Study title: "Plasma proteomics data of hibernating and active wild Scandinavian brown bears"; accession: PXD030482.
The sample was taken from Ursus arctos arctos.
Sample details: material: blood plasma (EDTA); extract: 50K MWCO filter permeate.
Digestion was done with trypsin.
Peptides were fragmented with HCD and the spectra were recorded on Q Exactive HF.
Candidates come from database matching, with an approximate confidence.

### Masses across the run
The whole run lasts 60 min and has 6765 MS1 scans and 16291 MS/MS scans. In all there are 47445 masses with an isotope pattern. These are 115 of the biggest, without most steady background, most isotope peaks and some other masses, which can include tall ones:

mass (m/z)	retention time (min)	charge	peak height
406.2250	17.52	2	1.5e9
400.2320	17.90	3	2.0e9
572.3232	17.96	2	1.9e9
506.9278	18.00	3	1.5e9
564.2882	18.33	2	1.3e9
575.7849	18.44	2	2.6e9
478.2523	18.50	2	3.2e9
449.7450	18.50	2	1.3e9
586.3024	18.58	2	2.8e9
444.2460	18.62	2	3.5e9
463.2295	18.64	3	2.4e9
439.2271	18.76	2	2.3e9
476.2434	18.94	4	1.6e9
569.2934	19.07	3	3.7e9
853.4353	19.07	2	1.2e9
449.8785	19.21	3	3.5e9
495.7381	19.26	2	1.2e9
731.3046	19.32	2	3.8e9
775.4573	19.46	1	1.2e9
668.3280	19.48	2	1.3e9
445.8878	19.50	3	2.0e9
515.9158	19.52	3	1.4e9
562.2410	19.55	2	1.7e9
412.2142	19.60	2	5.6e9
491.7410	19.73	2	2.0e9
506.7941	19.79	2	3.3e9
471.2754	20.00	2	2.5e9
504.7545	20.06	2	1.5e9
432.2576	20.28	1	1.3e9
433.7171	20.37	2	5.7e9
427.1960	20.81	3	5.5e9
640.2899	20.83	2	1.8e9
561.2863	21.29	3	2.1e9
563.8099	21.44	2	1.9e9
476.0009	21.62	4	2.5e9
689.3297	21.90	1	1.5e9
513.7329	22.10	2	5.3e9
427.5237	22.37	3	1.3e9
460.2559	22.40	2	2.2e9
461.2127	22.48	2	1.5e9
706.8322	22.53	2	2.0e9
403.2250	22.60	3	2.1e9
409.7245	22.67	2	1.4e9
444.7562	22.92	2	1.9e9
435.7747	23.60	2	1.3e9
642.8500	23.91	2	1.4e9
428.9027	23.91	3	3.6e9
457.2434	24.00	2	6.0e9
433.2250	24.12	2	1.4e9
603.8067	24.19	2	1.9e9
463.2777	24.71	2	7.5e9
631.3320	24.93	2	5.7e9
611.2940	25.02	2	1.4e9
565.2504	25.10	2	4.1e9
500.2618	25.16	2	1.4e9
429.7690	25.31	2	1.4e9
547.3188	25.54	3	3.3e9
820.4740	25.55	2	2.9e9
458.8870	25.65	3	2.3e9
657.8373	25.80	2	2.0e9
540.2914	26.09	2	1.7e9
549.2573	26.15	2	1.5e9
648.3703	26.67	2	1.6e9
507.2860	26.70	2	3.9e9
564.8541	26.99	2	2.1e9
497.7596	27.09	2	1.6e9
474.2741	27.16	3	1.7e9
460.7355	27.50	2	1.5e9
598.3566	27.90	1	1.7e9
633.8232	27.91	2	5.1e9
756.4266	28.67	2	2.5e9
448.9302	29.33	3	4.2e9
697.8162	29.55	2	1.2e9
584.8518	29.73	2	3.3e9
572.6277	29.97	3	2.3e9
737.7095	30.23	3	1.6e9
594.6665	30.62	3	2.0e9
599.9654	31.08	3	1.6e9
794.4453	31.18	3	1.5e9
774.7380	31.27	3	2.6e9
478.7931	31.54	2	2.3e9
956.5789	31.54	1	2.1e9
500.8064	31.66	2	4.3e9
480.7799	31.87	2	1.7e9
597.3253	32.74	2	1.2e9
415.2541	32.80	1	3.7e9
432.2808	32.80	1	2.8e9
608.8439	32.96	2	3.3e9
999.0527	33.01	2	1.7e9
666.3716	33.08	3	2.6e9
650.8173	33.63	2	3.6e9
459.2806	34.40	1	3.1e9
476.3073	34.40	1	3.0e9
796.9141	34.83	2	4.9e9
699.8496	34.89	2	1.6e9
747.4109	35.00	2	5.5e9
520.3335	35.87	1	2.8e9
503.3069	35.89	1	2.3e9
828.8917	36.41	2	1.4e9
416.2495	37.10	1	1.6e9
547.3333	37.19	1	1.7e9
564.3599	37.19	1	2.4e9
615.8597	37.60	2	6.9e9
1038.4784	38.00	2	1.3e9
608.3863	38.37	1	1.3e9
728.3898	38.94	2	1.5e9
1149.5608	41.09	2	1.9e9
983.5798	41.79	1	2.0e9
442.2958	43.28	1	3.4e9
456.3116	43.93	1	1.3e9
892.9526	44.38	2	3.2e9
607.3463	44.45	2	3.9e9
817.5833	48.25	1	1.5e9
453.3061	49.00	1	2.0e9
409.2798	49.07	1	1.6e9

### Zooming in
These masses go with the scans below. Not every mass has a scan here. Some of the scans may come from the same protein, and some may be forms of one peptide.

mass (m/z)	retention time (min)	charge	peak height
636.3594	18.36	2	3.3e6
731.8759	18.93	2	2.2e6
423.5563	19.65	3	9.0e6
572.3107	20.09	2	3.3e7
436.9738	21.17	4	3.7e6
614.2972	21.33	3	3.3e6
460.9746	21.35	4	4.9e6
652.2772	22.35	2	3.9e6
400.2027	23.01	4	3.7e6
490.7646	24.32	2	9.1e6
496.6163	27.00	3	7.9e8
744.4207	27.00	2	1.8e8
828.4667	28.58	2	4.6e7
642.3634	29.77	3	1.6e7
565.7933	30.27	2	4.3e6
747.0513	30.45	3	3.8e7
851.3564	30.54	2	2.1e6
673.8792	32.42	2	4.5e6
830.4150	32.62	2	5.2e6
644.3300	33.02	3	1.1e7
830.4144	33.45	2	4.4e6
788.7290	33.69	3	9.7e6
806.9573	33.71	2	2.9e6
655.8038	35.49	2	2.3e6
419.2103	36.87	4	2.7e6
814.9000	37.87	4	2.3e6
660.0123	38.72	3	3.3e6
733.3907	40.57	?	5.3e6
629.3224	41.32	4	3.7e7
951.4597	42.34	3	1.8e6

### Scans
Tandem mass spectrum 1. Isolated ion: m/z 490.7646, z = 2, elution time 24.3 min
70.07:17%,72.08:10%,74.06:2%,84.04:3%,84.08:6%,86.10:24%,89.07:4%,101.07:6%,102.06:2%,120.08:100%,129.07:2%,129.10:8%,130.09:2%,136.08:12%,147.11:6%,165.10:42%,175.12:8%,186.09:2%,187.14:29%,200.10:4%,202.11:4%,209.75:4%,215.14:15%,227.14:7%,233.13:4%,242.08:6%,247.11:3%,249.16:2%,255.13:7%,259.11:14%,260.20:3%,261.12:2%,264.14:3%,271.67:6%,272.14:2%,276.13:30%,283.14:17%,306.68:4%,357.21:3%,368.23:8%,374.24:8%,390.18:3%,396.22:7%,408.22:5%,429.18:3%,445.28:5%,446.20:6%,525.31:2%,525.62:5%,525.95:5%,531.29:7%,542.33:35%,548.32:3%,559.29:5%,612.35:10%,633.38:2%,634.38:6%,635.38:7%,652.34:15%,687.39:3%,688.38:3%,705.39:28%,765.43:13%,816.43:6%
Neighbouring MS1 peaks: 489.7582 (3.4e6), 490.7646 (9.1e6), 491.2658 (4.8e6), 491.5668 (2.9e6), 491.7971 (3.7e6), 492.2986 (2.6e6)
Call: FQYPANIK
P(correct): 0.99
Alternative assignments: none found
Source protein: Platelet-activating factor acetylhydrolase (PLA2G7, A0A452R793, Ursus americanus)
Matched peaks:
147.11  y1
260.20  y2
374.24  y3
445.28  y4
542.33  y5
271.67  y5(2+)
705.39  y6
276.13  b2
129.10  y1-H2O
130.09  y1-NH3
357.21  y3-NH3
525.31  y5-NH3
816.43  y7-NH3
259.11  b2-NH3
233.13  internal YP-CO
261.12  internal YP
283.14  internal PAN
396.22  internal PANI
446.20  internal YPAN
70.07  immonium P
84.04  immonium Q-NH3
84.08  immonium K-NH3
86.10  immonium L/I
101.07  immonium Q
120.08  immonium F
136.08  immonium Y

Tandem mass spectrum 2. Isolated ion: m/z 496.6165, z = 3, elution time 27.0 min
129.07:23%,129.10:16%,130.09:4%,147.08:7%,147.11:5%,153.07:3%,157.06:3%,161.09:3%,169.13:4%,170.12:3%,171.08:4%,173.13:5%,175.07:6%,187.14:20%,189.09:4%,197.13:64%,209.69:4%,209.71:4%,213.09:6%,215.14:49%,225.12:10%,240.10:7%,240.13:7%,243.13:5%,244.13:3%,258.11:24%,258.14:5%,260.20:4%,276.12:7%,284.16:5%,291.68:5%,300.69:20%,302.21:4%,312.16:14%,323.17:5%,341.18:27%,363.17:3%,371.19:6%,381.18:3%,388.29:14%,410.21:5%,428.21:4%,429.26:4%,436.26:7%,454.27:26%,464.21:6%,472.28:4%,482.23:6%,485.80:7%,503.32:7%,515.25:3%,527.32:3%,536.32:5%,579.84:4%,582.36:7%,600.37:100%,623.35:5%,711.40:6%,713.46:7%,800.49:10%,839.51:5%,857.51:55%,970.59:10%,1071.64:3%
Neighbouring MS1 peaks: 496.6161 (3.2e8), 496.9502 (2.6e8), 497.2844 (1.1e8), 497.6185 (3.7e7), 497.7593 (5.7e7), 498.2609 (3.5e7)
Call: EISSTLGSIPDKLK
P(correct): 0.99
Alternative assignments: none found
Source protein: Apolipoprotein C-I (APOC1, P0DPH6, Ursus maritimus)
Matched peaks:
147.11  y1
260.20  y2
388.29  y3
503.32  y4
600.37  y5
300.69  y5(2+)
713.46  y6
800.49  y7
857.51  y8
429.26  y8(2+)
970.59  y9
485.80  y9(2+)
1071.64  y10
536.32  y10(2+)
579.84  y11(2+)
623.35  y12(2+)
243.13  b2
129.10  y1-H2O
130.09  y1-NH3
582.36  y5-H2O
291.68  y5-H2O(2+)
839.51  y8-H2O
527.32  y10-H2O(2+)
225.12  b2-H2O
312.16  b3-H2O
215.14  a2
147.08  internal SS-CO
157.06  internal SS-H2O
161.09  internal ST-CO
171.08  internal ST-H2O
175.07  internal SS
189.09  internal ST
213.09  internal PD
240.13  internal LGS-H2O
244.13  internal DK
258.11  internal SST-H2O
258.14  internal LGS
276.12  internal SST
341.18  internal PDK
454.27  internal IPDK

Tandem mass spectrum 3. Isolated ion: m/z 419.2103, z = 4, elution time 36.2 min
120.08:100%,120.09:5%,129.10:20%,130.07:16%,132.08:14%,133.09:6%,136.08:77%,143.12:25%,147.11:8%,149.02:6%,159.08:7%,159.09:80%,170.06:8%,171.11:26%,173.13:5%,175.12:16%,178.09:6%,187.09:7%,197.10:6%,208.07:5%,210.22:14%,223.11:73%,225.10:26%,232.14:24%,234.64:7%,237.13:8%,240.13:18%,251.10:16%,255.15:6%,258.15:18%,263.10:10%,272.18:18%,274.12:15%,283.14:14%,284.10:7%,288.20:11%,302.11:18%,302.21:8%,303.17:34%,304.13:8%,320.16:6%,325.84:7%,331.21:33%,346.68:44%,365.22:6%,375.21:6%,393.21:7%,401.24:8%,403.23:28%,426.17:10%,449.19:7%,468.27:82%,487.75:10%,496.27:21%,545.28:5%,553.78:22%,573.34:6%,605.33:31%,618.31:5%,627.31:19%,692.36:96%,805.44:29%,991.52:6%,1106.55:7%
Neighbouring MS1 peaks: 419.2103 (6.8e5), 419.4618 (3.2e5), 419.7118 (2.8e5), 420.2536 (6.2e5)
Call: VASYFDWISHHVGR
P(correct): 0.99
Alternative assignments: none found
Source protein: Complement factor I (CFI, A0A384BZQ7, Ursus maritimus)
Matched peaks:
175.12  y1
232.14  y2
331.21  y3
468.27  y4
234.64  y4(2+)
605.33  y5
303.17  y5(2+)
692.36  y6
346.68  y6(2+)
805.44  y7
403.23  y7(2+)
991.52  y8
496.27  y8(2+)
1106.55  y9
553.78  y9(2+)
627.31  y10(2+)
171.11  b2
258.15  b3
487.75  y8-NH3(2+)
618.31  y10-H2O(2+)
240.13  b3-H2O
143.12  a2
159.08  internal AS
197.10  internal SH-CO
223.11  internal SY-CO
225.10  internal SH
237.13  internal HV
251.10  internal SY
263.10  internal FD
274.12  internal DW-CO
302.11  internal DW
426.17  internal YFD
449.19  internal FDW
120.08  immonium F
136.08  immonium Y
159.09  immonium W

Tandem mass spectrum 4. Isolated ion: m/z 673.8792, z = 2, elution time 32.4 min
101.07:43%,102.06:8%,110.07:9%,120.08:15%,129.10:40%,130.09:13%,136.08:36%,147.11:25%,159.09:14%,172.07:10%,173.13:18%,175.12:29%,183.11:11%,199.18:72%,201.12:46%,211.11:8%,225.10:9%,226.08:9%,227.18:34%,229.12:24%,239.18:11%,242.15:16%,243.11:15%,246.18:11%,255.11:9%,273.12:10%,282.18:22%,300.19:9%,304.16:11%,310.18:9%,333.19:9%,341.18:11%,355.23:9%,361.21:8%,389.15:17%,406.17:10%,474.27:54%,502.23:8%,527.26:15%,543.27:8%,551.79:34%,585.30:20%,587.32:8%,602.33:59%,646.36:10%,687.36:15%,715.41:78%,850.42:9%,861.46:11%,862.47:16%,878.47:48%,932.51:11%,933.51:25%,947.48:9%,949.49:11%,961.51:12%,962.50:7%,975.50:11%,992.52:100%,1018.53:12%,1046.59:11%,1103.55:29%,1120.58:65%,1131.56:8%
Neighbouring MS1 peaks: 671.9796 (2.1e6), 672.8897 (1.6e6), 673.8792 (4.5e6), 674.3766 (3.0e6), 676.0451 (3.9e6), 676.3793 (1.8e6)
Call: LLQNYLQGLER
P(correct): 0.99
Alternative assignments: none found
Source protein: Cell growth regulator with EF hand domain protein 1 (CGREF1, A0A452QRC5, Ursus americanus)
Matched peaks:
175.12  y1
304.16  y2
474.27  y4
602.33  y5
715.41  y6
878.47  y7
992.52  y8
1120.58  y9
227.18  b2
355.23  b3
585.30  y5-NH3
975.50  y8-NH3
1103.55  y9-NH3
551.79  y9-H2O(2+)
199.18  a2
242.15  internal LQ
243.11  internal QN
406.17  internal QNY
101.07  immonium Q
102.06  immonium E
136.08  immonium Y

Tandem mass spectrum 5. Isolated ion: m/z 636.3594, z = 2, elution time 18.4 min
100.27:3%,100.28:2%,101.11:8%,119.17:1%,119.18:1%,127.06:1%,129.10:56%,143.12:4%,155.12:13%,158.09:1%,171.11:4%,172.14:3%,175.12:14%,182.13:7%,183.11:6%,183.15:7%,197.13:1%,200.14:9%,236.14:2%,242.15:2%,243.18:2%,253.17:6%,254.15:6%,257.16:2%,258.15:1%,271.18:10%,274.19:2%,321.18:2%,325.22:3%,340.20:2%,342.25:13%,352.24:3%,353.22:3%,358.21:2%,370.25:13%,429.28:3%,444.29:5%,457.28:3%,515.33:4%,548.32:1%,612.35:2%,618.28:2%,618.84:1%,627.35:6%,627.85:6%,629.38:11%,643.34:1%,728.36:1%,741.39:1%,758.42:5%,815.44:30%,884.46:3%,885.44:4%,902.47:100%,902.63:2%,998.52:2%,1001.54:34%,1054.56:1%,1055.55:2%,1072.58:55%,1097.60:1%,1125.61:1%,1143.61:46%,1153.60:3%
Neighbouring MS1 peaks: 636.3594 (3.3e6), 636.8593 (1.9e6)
Call: KAAVSGENAGLVR
P(correct): 0.99
Alternative assignments: none found
Source protein: Inter-alpha-trypsin inhibitor heavy chain 1 (A0A452RAD3, Ursus americanus)
Matched peaks:
175.12  y1
274.19  y2
444.29  y4
515.33  y5
629.38  y6
758.42  y7
815.44  y8
902.47  y9
1001.54  y10
1072.58  y11
1143.61  y12
200.14  b2
271.18  b3
370.25  b4
457.28  b5
643.34  b7
885.44  b10
998.52  b11
1097.60  b12
158.09  y1-NH3
257.16  y2-NH3
612.35  y6-NH3
741.39  y7-NH3
884.46  y9-H2O
1054.56  y11-H2O
1055.55  y11-NH3
1125.61  y12-H2O
182.13  b2-H2O
183.11  b2-NH3
253.17  b3-H2O
254.15  b3-NH3
352.24  b4-H2O
353.22  b4-NH3
101.11  a1
172.14  a2
243.18  a3
342.25  a4
429.28  a5
627.35  p-H2O(2+)
627.85  p-NH3(2+)
143.12  internal AV-CO
171.11  internal AV
242.15  internal AAV
258.15  internal AVS

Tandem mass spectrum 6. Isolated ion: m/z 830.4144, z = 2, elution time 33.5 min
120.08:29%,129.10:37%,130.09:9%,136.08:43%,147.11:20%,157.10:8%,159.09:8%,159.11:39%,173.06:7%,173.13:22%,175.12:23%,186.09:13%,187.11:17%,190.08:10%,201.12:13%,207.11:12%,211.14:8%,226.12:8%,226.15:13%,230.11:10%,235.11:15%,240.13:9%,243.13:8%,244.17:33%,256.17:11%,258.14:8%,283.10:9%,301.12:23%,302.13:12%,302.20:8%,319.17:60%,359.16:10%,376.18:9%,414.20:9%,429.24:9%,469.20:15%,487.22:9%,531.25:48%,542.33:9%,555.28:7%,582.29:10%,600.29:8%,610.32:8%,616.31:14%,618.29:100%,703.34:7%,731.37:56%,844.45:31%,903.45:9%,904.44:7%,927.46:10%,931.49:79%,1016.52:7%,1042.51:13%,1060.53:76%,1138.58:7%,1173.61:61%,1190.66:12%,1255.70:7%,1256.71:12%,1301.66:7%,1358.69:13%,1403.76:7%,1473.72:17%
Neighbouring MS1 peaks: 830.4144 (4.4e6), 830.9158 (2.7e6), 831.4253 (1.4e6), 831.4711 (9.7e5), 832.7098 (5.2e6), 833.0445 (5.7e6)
Call: SVN(deam)GQLESLISPDGSR
P(correct): 0.99
Alternative assignments: none found
Source protein: Collagen alpha-1(III) chain (COL3A1, A0A8M1GT95, Ursus maritimus)
Matched peaks:
175.12  y1
319.17  y3
531.25  y5
618.29  y6
731.37  y7
844.45  y8
931.49  y9
1060.53  y10
1173.61  y11
1301.66  y12
1358.69  y13
1473.72  y14
187.11  b2
302.13  b3
359.16  b4
487.22  b5
1042.51  y10-H2O
469.20  b5-H2O
582.29  b6-H2O
159.11  a2
173.06  internal N(deam)G
173.13  internal SL-CO
186.09  internal GQ
201.12  internal SL
243.13  internal LE
301.12  internal N(deam)GQ
414.20  internal N(deam)GQL

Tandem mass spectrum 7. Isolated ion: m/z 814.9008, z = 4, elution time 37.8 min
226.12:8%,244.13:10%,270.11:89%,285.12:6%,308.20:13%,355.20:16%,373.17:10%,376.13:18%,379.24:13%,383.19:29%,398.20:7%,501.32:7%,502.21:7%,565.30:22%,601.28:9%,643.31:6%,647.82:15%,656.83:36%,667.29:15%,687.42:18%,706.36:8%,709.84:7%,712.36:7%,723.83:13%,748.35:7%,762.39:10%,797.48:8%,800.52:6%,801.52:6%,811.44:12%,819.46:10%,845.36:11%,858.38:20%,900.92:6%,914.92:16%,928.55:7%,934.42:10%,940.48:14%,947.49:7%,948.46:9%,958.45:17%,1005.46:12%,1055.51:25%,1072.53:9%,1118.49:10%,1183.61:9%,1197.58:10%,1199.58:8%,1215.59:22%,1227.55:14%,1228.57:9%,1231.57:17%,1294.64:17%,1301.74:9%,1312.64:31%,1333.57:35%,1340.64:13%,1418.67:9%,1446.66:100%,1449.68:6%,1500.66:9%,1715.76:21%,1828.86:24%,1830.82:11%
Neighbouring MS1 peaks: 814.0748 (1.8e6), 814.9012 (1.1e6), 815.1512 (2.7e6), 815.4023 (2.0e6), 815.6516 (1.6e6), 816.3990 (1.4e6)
Call: LC(cam)GENDRLNHTYNQLVKETEVLQ(deam)TDHK selected as M+1
P(correct): 0.15
Alternative assignments: LC(cam)GENDRLNHTYNQLVKETEVLQTDHK selected as M+2, probability 0.10
Source protein: Coiled-coil domain containing 88A (CCDC88A, A0A452SJ59, Ursus americanus), if the peptide is right
Matched peaks for the leading candidate:
845.36  b7
958.45  b8
1715.76  b14
858.38  b14(2+)
1828.86  b15
914.92  b15(2+)
643.31  b16(3+)
1199.58  b20-NH3(2+)

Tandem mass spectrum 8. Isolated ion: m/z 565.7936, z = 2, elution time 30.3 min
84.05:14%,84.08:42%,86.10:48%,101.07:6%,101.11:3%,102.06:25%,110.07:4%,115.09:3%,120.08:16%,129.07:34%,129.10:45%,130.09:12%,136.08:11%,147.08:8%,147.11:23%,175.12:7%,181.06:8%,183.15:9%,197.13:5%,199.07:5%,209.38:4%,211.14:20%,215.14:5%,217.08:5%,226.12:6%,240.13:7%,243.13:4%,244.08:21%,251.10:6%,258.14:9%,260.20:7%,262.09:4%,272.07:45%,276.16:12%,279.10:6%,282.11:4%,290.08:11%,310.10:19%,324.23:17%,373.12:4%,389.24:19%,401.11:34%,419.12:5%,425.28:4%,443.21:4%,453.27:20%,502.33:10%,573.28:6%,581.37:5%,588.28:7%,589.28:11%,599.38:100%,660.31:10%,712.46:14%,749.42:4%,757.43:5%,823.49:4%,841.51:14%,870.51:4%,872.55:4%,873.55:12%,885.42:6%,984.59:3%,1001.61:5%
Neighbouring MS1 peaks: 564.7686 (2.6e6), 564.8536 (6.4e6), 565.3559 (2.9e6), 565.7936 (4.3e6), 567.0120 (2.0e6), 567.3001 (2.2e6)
Call: EC(cam)EIPLLEK
P(correct): 0.99
Alternative assignments: none found
Source protein: LOW QUALITY PROTEIN: complement factor H-like (LOC103669361, A0A384CM87, Ursus maritimus)
Matched peaks:
147.11  y1
276.16  y2
389.24  y3
502.33  y4
599.38  y5
712.46  y6
841.51  y7
290.08  b2
419.12  b3
129.10  y1-H2O
130.09  y1-NH3
258.14  y2-H2O
581.37  y5-H2O
823.49  y7-H2O
272.07  b2-H2O
401.11  b3-H2O
102.06  a1
262.09  a2
183.15  internal IP-CO
211.14  internal IP
215.14  internal EI-CO
243.13  internal EI
324.23  internal IPL
453.27  internal EIPL
84.05  immonium E-H2O
84.08  immonium K-NH3
86.10  immonium L/I
101.11  immonium K

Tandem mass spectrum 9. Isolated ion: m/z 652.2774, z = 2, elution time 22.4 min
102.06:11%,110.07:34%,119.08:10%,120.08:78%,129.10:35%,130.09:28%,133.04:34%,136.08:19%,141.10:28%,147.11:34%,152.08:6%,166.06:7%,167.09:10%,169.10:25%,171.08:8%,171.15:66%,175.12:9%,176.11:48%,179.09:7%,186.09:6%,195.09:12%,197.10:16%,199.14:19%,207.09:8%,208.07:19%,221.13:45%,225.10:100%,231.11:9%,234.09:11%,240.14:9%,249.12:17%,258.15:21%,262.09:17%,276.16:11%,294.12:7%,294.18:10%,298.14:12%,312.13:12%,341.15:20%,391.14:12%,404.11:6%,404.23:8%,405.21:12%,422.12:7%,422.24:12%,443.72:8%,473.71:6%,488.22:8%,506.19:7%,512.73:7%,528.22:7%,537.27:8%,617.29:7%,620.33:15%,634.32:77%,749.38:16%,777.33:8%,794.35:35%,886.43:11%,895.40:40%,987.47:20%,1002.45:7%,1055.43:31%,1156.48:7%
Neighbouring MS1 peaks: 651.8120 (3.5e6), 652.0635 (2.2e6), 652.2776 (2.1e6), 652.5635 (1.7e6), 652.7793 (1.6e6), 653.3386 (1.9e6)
Call: FTC(cam)TC(cam)PDQFK
P(correct): 0.99
Alternative assignments: none found
Source protein: Factor VII-activating protease (HABP2, A0A452QTS9, Ursus americanus)
Matched peaks:
147.11  y1
294.18  y2
422.24  y3
537.27  y4
634.32  y5
794.35  y6
895.40  y7
1055.43  y8
528.22  y8(2+)
1156.48  y9
249.12  b2
129.10  y1-H2O
130.09  y1-NH3
404.23  y3-H2O
405.21  y3-NH3
617.29  y5-NH3
777.33  y6-NH3
231.11  b2-H2O
391.14  b3-H2O
221.13  a2
341.15  internal PDQ
404.11  internal C(cam)TC(cam)-H2O
422.12  internal C(cam)TC(cam)
488.22  internal PDQF
120.08  immonium F
133.04  immonium C(cam)

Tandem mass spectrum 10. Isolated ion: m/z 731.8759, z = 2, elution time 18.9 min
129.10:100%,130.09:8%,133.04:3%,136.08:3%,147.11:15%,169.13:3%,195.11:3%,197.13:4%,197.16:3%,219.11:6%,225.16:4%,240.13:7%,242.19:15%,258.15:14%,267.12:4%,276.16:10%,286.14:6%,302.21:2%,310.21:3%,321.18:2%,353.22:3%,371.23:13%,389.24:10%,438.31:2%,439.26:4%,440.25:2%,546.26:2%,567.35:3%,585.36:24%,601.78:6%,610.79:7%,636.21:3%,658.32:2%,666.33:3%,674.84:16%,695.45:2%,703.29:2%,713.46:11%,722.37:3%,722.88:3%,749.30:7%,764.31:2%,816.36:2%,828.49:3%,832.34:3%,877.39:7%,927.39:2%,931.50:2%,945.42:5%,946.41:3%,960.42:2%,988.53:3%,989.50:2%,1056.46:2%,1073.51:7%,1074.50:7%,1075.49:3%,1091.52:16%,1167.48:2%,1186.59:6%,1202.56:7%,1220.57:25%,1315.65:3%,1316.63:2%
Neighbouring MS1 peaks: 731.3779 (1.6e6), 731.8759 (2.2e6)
Call: LKTQQMNNDLEK selected as M+1
P(correct): 0.70
Alternative assignments: none found
Source protein: Coiled-coil domain containing 88A (CCDC88A, A0A452SJ59, Ursus americanus), if the peptide is right
Matched peaks:
147.11  y1
276.16  y2
389.24  y3
1220.57  y10
610.79  y10(2+)
674.84  y11(2+)
242.19  b2
1073.51  b9
1186.59  b10
1315.65  b11
658.32  b11(2+)
129.10  y1-H2O
130.09  y1-NH3
258.15  y2-H2O
371.23  y3-H2O
1202.56  y10-H2O
601.78  y10-H2O(2+)
666.33  y11-NH3(2+)
225.16  b2-NH3
1056.46  b9-NH3
722.37  p-H2O(2+)
722.88  p-H2O(2+)+i

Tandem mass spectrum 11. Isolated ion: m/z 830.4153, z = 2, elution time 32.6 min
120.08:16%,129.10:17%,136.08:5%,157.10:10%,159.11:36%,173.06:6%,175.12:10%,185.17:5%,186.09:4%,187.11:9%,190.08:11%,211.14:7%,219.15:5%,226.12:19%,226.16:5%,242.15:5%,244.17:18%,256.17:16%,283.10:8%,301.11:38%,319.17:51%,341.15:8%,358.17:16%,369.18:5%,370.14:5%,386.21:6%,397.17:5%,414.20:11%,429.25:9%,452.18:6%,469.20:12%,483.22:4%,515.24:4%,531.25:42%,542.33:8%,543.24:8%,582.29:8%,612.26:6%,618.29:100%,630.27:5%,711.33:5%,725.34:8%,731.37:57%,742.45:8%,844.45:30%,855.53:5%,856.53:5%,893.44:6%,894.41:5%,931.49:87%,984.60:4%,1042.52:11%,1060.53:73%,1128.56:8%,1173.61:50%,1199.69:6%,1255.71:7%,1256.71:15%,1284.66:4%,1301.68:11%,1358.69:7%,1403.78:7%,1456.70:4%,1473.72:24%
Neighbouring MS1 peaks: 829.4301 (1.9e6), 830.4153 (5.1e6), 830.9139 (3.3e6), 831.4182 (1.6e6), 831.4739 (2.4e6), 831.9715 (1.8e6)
The same precursor as scan 6. Shared peaks include that scan's y7, y8, y9, y10, y11, y12, y13 and y14.
Call: SVN(deam)GQLESLISPDGSR
P(correct): 0.85
Alternative assignments: none found
Source protein: Collagen alpha-1(III) chain (COL3A1, A0A8M1GT95, Ursus maritimus)
Matched peaks:
175.12  y1
319.17  y3
531.25  y5
618.29  y6
731.37  y7
844.45  y8
931.49  y9
1060.53  y10
1173.61  y11
1301.68  y12
1358.69  y13
1473.72  y14
187.11  b2
1042.52  y10-H2O
1456.70  y14-NH3
341.15  b4-H2O
469.20  b5-H2O
582.29  b6-H2O
711.33  b7-H2O
159.11  a2
173.06  internal N(deam)G
186.09  internal GQ
242.15  internal QL
301.11  internal N(deam)GQ
414.20  internal N(deam)GQL

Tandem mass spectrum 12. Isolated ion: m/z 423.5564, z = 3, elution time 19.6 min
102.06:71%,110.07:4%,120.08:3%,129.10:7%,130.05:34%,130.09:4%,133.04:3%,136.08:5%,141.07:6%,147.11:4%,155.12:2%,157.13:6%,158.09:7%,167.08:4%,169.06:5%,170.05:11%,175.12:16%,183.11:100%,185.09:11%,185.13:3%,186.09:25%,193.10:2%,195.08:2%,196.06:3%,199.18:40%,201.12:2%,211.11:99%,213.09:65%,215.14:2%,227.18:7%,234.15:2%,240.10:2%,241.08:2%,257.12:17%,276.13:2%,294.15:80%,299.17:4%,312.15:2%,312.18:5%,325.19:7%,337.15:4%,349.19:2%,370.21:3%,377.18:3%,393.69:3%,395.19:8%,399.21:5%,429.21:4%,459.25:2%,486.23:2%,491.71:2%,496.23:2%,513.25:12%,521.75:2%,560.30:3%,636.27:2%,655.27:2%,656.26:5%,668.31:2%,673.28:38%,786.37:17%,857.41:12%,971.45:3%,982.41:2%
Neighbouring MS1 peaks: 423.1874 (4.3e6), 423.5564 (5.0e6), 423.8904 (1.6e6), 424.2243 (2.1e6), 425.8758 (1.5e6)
Call: LIANALC(cam)NSHR
P(correct): 0.99
Alternative assignments: none found
Source protein: Factor VII-activating protease (HABP2, A0A452QTS9, Ursus americanus)
Matched peaks:
175.12  y1
312.18  y2
399.21  y3
513.25  y4
673.28  y5
337.15  y5(2+)
786.37  y6
393.69  y6(2+)
857.41  y7
429.21  y7(2+)
971.45  y8
486.23  y8(2+)
521.75  y9(2+)
227.18  b2
158.09  y1-NH3
496.23  y4-NH3
655.27  y5-H2O
656.26  y5-NH3
199.18  a2
257.12  internal ANA
299.17  internal IAN
370.21  internal IANA
110.07  immonium H
133.04  immonium C(cam)

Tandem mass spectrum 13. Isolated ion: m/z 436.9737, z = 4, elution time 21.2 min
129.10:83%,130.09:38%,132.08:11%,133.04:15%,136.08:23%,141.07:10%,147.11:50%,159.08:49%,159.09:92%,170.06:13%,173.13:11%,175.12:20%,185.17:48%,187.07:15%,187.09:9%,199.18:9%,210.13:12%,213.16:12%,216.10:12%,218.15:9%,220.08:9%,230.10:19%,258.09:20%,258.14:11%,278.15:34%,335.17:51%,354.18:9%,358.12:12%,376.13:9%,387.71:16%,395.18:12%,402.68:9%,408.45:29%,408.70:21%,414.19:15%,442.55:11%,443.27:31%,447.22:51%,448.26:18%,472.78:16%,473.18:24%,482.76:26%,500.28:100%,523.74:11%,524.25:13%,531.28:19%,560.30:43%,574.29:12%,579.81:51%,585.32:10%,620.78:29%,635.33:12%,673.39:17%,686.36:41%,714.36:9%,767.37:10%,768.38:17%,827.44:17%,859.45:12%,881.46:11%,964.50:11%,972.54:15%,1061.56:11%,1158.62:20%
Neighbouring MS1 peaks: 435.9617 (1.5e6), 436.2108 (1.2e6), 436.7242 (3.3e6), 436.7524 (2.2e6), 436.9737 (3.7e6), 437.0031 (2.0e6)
Call: IPC(cam)SQPPHIEHGIMK selected as M+1
P(correct): 0.99
Alternative assignments: none found
Source protein: LOW QUALITY PROTEIN: complement factor H-like (LOC103669361, A0A384CM87, Ursus maritimus)
Matched peaks:
147.11  y1
278.15  y2
448.26  y4
585.32  y5
714.36  y6
827.44  y7
964.50  y8
482.76  y8(2+)
1061.56  y9
531.28  y9(2+)
1158.62  y10
579.81  y10(2+)
767.37  y13(2+)
408.45  y14(4+)
129.10  y1-H2O
130.09  y1-NH3
635.33  y11-NH3(2+)
358.12  internal C(cam)SQ-H2O
376.13  internal C(cam)SQ
473.18  internal PC(cam)SQ
133.04  immonium C(cam)
408.70  y14(4+)+i

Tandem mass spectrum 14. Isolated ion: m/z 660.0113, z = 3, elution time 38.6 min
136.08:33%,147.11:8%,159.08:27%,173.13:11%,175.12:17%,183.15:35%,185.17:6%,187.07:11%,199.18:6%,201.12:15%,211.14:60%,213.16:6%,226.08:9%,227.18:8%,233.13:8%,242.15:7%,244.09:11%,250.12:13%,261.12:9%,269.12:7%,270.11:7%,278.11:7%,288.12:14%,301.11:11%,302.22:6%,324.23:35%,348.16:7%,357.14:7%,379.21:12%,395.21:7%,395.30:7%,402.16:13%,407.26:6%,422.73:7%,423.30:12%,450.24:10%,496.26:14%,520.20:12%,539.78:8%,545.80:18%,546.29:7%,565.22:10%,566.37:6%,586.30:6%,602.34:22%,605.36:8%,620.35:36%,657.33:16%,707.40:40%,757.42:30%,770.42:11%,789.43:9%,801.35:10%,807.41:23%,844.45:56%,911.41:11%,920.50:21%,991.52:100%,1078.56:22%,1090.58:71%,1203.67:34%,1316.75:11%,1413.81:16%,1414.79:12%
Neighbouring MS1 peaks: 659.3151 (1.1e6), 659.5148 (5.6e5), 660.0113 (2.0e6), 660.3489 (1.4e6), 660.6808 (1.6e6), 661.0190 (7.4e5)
Call: TGENYPLIVFSHGLGAFR
P(correct): 0.99
Alternative assignments: none found
Source protein: Platelet-activating factor acetylhydrolase (PLA2G7, A0A452R793, Ursus americanus)
Matched peaks:
175.12  y1
450.24  y4
620.35  y6
757.42  y7
379.21  y7(2+)
844.45  y8
422.73  y8(2+)
991.52  y9
496.26  y9(2+)
1090.58  y10
545.80  y10(2+)
1203.67  y11
602.34  y11(2+)
1316.75  y12
1413.81  y13
707.40  y13(2+)
159.08  b2
288.12  b3
402.16  b4
565.22  b5
270.11  b3-H2O
183.15  internal PL-CO
185.17  internal IV-CO
187.07  internal GE
199.18  internal LI-CO
211.14  internal PL
213.16  internal IV
226.08  internal EN-H2O
227.18  internal LI
233.13  internal YP-CO
242.15  internal LGA
244.09  internal EN
250.12  internal NY-CO
261.12  internal YP
278.11  internal NY
324.23  internal PLI
395.21  internal SHGL
423.30  internal PLIV
136.08  immonium Y

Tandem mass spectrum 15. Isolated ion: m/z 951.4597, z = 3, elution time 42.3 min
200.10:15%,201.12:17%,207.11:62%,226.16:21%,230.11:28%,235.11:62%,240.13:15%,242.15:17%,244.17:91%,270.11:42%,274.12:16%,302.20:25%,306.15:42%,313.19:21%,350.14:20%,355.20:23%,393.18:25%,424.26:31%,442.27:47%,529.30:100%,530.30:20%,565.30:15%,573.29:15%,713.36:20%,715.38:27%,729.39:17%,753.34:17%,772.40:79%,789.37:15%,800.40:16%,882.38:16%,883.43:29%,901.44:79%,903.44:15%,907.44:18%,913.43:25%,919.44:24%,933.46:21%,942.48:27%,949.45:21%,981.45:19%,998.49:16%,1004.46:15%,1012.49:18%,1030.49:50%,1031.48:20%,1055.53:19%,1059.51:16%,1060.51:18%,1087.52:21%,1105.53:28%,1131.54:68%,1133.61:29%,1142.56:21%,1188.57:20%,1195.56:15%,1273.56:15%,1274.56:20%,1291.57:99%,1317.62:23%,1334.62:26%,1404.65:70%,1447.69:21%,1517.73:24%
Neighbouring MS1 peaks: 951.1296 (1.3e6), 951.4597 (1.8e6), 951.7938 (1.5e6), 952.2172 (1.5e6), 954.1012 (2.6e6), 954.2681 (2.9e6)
Call: SFASPSQTLWTQIIC(cam)TEEGWSPTPK selected as M+1
P(correct): 0.98
Alternative assignments: none found
Source protein: Sushi domain-containing protein (A0A452QF79, Ursus americanus)
Matched peaks:
244.17  y2
442.27  y4
529.30  y5
715.38  y6
772.40  y7
901.44  y8
1030.49  y9
1131.54  y10
1291.57  y11
1404.65  y12
1517.73  y13
235.11  b2
306.15  b3
393.18  b4
919.44  b9
1105.53  b10
1334.62  b12
226.16  y2-H2O
424.26  y4-H2O
883.43  y8-H2O
1273.56  y11-H2O
1087.52  b10-H2O
1188.57  b11-H2O
1317.62  b12-NH3
207.11  a2
230.11  internal QT
242.15  internal QI
274.12  internal IC(cam)
713.36  internal PSQTLW
1274.56  y11-H2O+i

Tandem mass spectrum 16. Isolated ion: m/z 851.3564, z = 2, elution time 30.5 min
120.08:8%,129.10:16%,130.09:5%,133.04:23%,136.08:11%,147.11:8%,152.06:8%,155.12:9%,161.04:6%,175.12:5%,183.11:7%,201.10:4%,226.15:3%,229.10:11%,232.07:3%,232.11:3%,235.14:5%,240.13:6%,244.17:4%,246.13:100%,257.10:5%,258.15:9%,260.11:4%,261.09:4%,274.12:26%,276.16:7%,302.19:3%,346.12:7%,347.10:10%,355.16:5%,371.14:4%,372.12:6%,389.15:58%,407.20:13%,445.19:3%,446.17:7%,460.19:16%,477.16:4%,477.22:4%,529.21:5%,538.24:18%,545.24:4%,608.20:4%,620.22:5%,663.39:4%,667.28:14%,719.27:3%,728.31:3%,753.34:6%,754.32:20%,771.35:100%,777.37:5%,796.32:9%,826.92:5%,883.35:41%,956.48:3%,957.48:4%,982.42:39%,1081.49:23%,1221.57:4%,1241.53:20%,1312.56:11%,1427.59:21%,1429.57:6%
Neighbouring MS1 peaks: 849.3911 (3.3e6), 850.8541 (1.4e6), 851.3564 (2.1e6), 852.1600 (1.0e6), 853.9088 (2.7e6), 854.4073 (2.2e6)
Call: C(cam)LDAC(cam)VVSEEMMEK selected as M+1
P(correct): 0.99
Alternative assignments: none found
Source protein: LOW QUALITY PROTEIN: complement factor H-like (LOC103669361, A0A384CM87, Ursus maritimus)
Matched peaks:
147.11  y1
276.16  y2
407.20  y3
538.24  y4
667.28  y5
796.32  y6
883.35  y7
982.42  y8
1081.49  y9
1241.53  y10
1312.56  y11
1427.59  y12
274.12  b2
389.15  b3
460.19  b4
620.22  b5
129.10  y1-H2O
130.09  y1-NH3
258.15  y2-H2O
371.14  b3-H2O
133.04  a1
246.13  a2
232.07  internal AC(cam)
232.11  internal C(cam)V-CO
260.11  internal C(cam)V
261.09  internal EM
346.12  internal SEE
347.10  internal DAC(cam)
445.19  internal VSEE

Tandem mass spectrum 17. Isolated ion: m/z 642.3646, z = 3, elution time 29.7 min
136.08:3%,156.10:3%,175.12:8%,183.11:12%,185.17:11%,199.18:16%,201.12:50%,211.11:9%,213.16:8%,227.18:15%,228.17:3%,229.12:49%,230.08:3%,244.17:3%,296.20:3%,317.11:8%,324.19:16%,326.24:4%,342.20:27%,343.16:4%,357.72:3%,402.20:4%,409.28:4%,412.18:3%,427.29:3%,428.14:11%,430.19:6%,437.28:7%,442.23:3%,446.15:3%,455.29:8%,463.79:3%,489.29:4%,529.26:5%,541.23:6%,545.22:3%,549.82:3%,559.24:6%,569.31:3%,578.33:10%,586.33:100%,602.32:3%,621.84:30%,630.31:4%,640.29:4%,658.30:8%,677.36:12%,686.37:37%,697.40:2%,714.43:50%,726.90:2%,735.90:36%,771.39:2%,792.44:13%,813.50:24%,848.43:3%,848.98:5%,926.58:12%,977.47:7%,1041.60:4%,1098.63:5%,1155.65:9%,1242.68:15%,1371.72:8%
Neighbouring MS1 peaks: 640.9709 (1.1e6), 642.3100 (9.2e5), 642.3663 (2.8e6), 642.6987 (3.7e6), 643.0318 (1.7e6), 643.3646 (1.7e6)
Call: LVQ(deam)LLDLAQEKVDVANR
P(correct): 0.50
Alternative assignments: VELLQDELALSEPRGKK, probability 0.10
Source protein: Periplakin (PPL, A0A452RP22, Ursus americanus), if the peptide is right
Matched peaks for the leading candidate:
175.12  y1
1242.68  y11
621.84  y11(2+)
735.90  y13(2+)
792.44  y14(2+)
213.16  b2
342.20  b3
455.29  b4
726.90  y13-H2O(2+)
324.19  b3-H2O
437.28  b4-H2O
185.17  a2
427.29  a4
442.23  internal LAQE

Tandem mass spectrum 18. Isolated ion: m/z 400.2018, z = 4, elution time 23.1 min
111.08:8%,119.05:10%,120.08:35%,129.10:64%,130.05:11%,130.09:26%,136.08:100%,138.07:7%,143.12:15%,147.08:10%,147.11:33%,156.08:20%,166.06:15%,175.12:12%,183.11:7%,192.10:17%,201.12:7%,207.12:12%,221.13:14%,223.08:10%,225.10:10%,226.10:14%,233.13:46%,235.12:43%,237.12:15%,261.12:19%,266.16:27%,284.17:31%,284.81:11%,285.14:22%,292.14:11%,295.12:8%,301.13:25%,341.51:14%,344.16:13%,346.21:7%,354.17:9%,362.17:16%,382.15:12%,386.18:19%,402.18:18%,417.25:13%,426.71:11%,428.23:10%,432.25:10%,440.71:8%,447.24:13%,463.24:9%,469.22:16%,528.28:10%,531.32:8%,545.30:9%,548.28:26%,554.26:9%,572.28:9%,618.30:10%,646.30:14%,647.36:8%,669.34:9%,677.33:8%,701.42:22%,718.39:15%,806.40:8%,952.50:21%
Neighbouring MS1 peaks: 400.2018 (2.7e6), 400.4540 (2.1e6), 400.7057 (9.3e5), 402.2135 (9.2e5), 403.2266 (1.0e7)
Call: PYTFHPHGITYHK
P(correct): 0.90
Alternative assignments: none found
Source protein: ferroxidase (CP, A0A452QU26, Ursus americanus)
Matched peaks:
147.11  y1
284.17  y2
447.24  y3
548.28  y4
221.13  y5(3+)
718.39  y6
428.23  y7(2+)
952.50  y8
669.34  y11(2+)
261.12  b2
362.17  b3
646.30  b5
440.71  b7(2+)
469.22  b8(2+)
129.10  y1-H2O
130.09  y1-NH3
266.16  y2-H2O
344.16  b3-H2O
233.13  a2
618.30  a5
207.12  internal HP-CO
235.12  internal HP
285.14  internal FH
292.14  internal PHG
301.13  internal YH
386.18  internal TFH
402.18  internal TYH
120.08  immonium F
136.08  immonium Y

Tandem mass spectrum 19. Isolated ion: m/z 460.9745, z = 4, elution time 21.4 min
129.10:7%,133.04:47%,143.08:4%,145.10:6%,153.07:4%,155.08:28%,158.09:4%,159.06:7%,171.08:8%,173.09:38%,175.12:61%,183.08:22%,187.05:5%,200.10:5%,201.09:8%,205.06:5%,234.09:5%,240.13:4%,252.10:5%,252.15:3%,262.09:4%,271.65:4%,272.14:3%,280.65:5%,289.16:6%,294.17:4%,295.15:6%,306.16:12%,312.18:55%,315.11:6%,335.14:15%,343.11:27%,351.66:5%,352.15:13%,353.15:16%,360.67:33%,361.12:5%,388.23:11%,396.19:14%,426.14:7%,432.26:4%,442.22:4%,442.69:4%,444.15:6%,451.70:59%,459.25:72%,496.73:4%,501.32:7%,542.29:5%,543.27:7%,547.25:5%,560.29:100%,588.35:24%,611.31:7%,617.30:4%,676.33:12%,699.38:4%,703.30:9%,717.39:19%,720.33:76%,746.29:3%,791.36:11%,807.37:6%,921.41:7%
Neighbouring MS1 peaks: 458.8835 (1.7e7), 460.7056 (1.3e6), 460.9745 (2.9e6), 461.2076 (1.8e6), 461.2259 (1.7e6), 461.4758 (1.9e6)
Call: EKTEFLTANMDEERK
P(correct): 0.90
Alternative assignments: none found
Source protein: Complement factor I (CFI, A0A384BZQ7, Ursus maritimus)
Matched peaks:
432.26  y3
676.33  y5
807.37  y6
921.41  y7
496.73  y8(2+)
547.25  y9(2+)
129.10  y1-H2O
240.13  b2-H2O
617.30  b5-H2O

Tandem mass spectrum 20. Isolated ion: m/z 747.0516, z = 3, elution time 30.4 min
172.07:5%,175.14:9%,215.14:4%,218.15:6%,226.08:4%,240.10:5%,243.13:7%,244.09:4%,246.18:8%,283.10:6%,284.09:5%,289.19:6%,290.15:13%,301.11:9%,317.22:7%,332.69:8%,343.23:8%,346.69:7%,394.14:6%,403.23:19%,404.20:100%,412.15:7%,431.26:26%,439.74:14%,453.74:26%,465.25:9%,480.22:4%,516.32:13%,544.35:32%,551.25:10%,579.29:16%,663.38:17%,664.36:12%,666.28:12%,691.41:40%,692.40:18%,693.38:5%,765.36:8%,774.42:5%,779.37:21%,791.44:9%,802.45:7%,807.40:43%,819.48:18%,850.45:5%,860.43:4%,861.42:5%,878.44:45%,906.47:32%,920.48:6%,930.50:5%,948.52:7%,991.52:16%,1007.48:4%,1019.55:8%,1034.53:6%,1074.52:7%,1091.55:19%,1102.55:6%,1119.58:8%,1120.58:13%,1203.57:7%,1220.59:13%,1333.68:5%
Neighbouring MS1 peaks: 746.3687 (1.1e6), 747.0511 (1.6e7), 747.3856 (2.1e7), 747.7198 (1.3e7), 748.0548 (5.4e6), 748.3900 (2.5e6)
Call: no confident match

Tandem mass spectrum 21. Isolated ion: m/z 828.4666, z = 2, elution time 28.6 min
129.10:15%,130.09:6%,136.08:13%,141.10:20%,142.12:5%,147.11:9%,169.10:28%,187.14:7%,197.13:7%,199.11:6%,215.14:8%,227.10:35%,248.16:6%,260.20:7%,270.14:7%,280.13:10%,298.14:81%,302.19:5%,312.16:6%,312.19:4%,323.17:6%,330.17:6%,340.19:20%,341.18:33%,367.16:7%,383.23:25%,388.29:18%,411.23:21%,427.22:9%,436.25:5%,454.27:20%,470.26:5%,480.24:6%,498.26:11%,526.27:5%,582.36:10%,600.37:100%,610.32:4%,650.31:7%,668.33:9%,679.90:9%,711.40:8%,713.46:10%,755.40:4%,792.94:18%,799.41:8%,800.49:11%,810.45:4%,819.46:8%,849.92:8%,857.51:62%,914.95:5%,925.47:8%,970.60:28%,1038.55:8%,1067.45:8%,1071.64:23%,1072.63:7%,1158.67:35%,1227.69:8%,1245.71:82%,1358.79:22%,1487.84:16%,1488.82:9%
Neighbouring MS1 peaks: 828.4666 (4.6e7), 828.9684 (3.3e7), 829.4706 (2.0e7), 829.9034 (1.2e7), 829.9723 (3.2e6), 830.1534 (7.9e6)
Relative to scan 2, this peptide measures about 168.09 Da heavier. Shared peaks include scan 2's y2, y3, y5, y6, y7, y8, y9 and y10. Moved by the same mass: that scan's b2 to 411.23 (b4 here).
Call: APEISSTLGSIPDKLK
P(correct): 0.99
Alternative assignments: none found
Source protein: Apolipoprotein C-I (APOC1, P0DPH6, Ursus maritimus)
Matched peaks:
147.11  y1
260.20  y2
388.29  y3
600.37  y5
713.46  y6
800.49  y7
857.51  y8
970.60  y9
1071.64  y10
1158.67  y11
1245.71  y12
1358.79  y13
679.90  y13(2+)
1487.84  y14
792.94  y15(2+)
169.10  b2
298.14  b3
411.23  b4
498.26  b5
129.10  y1-H2O
130.09  y1-NH3
582.36  y5-H2O
1227.69  y12-H2O
280.13  b3-H2O
480.24  b5-H2O
668.33  b7-H2O
925.47  b10-H2O
1038.55  b11-H2O
141.10  a2
270.14  a3
383.23  a4
470.26  a5
819.46  p-H2O(2+)
187.14  internal TL-CO
197.13  internal TL-H2O
199.11  internal PE-CO
215.14  internal TL
227.10  internal PE
312.16  internal EIS-H2O
330.17  internal EIS
340.19  internal PEI
341.18  internal PDK
427.22  internal PEIS
454.27  internal IPDK

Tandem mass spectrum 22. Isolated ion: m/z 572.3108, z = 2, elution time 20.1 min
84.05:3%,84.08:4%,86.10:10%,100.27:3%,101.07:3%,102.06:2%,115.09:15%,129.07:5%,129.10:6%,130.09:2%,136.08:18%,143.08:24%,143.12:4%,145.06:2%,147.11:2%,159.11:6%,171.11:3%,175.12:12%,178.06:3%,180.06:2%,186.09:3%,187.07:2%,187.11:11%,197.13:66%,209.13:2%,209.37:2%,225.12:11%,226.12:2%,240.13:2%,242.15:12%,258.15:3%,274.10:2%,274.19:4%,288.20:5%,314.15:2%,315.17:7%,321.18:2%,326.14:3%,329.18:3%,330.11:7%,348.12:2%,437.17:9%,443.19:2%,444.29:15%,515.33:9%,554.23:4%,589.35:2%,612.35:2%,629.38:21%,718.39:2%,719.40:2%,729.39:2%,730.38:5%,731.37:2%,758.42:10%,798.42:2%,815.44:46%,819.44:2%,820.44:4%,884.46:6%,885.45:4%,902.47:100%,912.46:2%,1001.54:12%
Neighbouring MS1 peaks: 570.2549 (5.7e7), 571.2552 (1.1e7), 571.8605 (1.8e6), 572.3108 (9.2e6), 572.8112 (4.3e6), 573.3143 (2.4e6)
Compared with scan 5, this peptide measures about 128.10 Da lighter. Shared peaks include that scan's y2, y4, y5, y6, y7, y8, y9 and y10. Moved by the same mass: scan 5's b3 to 143.08 (b2 here), b4 to 242.15 (b3 here), b5 to 329.18 (b4 here).
Call: AAVSGENAGLVR
P(correct): 0.99
Alternative assignments: none found
Source protein: Inter-alpha-trypsin inhibitor heavy chain 1 (A0A452RAD3, Ursus americanus)
Matched peaks:
175.12  y1
274.19  y2
444.29  y4
515.33  y5
629.38  y6
758.42  y7
815.44  y8
902.47  y9
1001.54  y10
143.08  b2
242.15  b3
329.18  b4
884.46  y9-H2O
885.45  y9-NH3
115.09  a2
101.07  internal AG-CO
129.07  internal AG
143.12  internal AV-CO
145.06  internal SG
159.11  internal VS-CO
171.11  internal AV
186.09  internal NA
187.07  internal GE
187.11  internal VS
240.13  internal AVS-H2O
258.15  internal AVS
274.10  internal SGE
84.05  immonium E-H2O
86.10  immonium L/I
102.06  immonium E

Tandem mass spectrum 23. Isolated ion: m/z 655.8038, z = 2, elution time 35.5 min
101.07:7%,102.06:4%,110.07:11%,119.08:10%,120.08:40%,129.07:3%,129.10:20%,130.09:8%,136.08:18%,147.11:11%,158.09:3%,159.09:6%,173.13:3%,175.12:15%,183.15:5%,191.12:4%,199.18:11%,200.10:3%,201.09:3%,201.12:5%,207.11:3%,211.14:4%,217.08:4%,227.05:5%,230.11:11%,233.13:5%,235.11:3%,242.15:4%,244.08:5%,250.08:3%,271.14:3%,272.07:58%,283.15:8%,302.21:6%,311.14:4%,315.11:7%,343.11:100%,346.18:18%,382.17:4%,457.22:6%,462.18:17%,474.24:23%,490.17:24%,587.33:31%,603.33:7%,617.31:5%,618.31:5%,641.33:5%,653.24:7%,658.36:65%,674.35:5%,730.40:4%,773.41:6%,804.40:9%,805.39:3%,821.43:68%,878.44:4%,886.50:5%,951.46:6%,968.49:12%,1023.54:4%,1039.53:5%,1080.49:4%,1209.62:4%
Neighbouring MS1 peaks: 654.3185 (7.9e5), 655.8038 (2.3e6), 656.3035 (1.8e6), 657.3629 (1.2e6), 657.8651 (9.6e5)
Call: C(cam)Q(-nh3)AFYALQGNR
P(correct): 0.90
Alternative assignments: none found
Source protein: LOW QUALITY PROTEIN: complement factor H-like (LOC103669361, A0A384CM87, Ursus maritimus)
Matched peaks:
175.12  y1
346.18  y3
474.24  y4
587.33  y5
658.36  y6
821.43  y7
968.49  y8
1039.53  y9
272.07  b2
343.11  b3
490.17  b4
653.24  b5
158.09  y1-NH3
457.22  y4-NH3
641.33  y6-NH3
804.40  y7-NH3
951.46  y8-NH3
244.08  a2
315.11  a3
462.18  a4
207.11  internal YA-CO
235.11  internal YA
242.15  internal LQ
283.15  internal FY-CO
311.14  internal FY
382.17  internal AFY
101.07  immonium Q
120.08  immonium F
136.08  immonium Y

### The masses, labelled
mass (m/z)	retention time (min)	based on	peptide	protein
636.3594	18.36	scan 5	KAAVSGENAGLVR	Inter-alpha-trypsin inhibitor heavy chain 1 (A0A452RAD3)
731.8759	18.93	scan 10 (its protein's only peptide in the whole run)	LKTQQMNNDLEK selected as M+1 (uncertain)	CCDC88A, if the peptide is right (rests on one peptide)
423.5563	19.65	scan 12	LIANALC(cam)NSHR	HABP2
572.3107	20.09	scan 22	AAVSGENAGLVR	Inter-alpha-trypsin inhibitor heavy chain 1 (A0A452RAD3)
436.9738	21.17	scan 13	IPC(cam)SQPPHIEHGIMK selected as M+1	LOW QUALITY PROTEIN: complement factor H-like (A0A384CM87)
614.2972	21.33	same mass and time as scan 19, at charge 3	EKTEFLTANMDEERK	CFI
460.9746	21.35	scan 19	EKTEFLTANMDEERK	CFI
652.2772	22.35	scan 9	FTC(cam)TC(cam)PDQFK	HABP2
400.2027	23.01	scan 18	PYTFHPHGITYHK	ferroxidase (A0A452QU26)
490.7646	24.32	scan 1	FQYPANIK	PLA2G7
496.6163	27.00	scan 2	EISSTLGSIPDKLK	APOC1
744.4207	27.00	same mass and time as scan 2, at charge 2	EISSTLGSIPDKLK	APOC1
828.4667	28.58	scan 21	APEISSTLGSIPDKLK	APOC1
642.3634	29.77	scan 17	LVQ(deam)LLDLAQEKVDVANR (uncertain)	PPL, if the peptide is right
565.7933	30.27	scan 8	EC(cam)EIPLLEK	LOW QUALITY PROTEIN: complement factor H-like (A0A384CM87)
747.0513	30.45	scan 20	unknown	-
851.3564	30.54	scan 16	C(cam)LDAC(cam)VVSEEMMEK selected as M+1	LOW QUALITY PROTEIN: complement factor H-like (A0A384CM87)
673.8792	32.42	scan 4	LLQNYLQGLER	CGREF1
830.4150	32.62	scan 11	SVN(deam)GQLESLISPDGSR	COL3A1
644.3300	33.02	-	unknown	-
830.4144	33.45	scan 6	SVN(deam)GQLESLISPDGSR	COL3A1
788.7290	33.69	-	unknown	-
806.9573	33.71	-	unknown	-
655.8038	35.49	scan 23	C(cam)Q(-nh3)AFYALQGNR	LOW QUALITY PROTEIN: complement factor H-like (A0A384CM87)
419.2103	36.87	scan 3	VASYFDWISHHVGR	CFI
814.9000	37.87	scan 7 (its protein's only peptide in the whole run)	LC(cam)GENDRLNHTYNQLVKETEVLQ(deam)TDHK selected as M+1 (only a guess)	CCDC88A, if the peptide is right (rests on one peptide)
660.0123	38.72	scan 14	TGENYPLIVFSHGLGAFR	PLA2G7
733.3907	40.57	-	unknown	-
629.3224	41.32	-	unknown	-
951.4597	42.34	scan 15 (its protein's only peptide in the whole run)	SFASPSQTLWTQIIC(cam)TEEGWSPTPK selected as M+1	Sushi domain-containing protein (A0A452QF79) (rests on one peptide)

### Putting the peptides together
- Scans 1 and 14: 2 peptides of Platelet-activating factor acetylhydrolase (PLA2G7, A0A452R793, Ursus americanus). These scans cover residues 141-158 and 324-331 of its 405 residues.
- Scans 2 and 21: 2 peptides of Apolipoprotein C-I (APOC1, P0DPH6, Ursus maritimus). These scans cover residues 27-42 of its 88 residues.
- Scans 3 and 19: 2 peptides of Complement factor I (CFI, A0A384BZQ7, Ursus maritimus). These scans cover residues 355-369 and 614-627 of its 635 residues.
- Scans 5 and 22: 2 peptides of Inter-alpha-trypsin inhibitor heavy chain 1 (A0A452RAD3, Ursus americanus). These scans cover residues 124-136 of its 711 residues.
- Scans 8, 13, 16 and 23: 4 peptides of LOW QUALITY PROTEIN: complement factor H-like (LOC103669361, A0A384CM87, Ursus maritimus). These scans cover residues 88-96, 384-398, 661-671 and 686-699 of its 756 residues.
- Scans 9 and 12: 2 peptides of Factor VII-activating protease (HABP2, A0A452QTS9, Ursus americanus). These scans cover residues 170-179 and 467-477 of its 556 residues.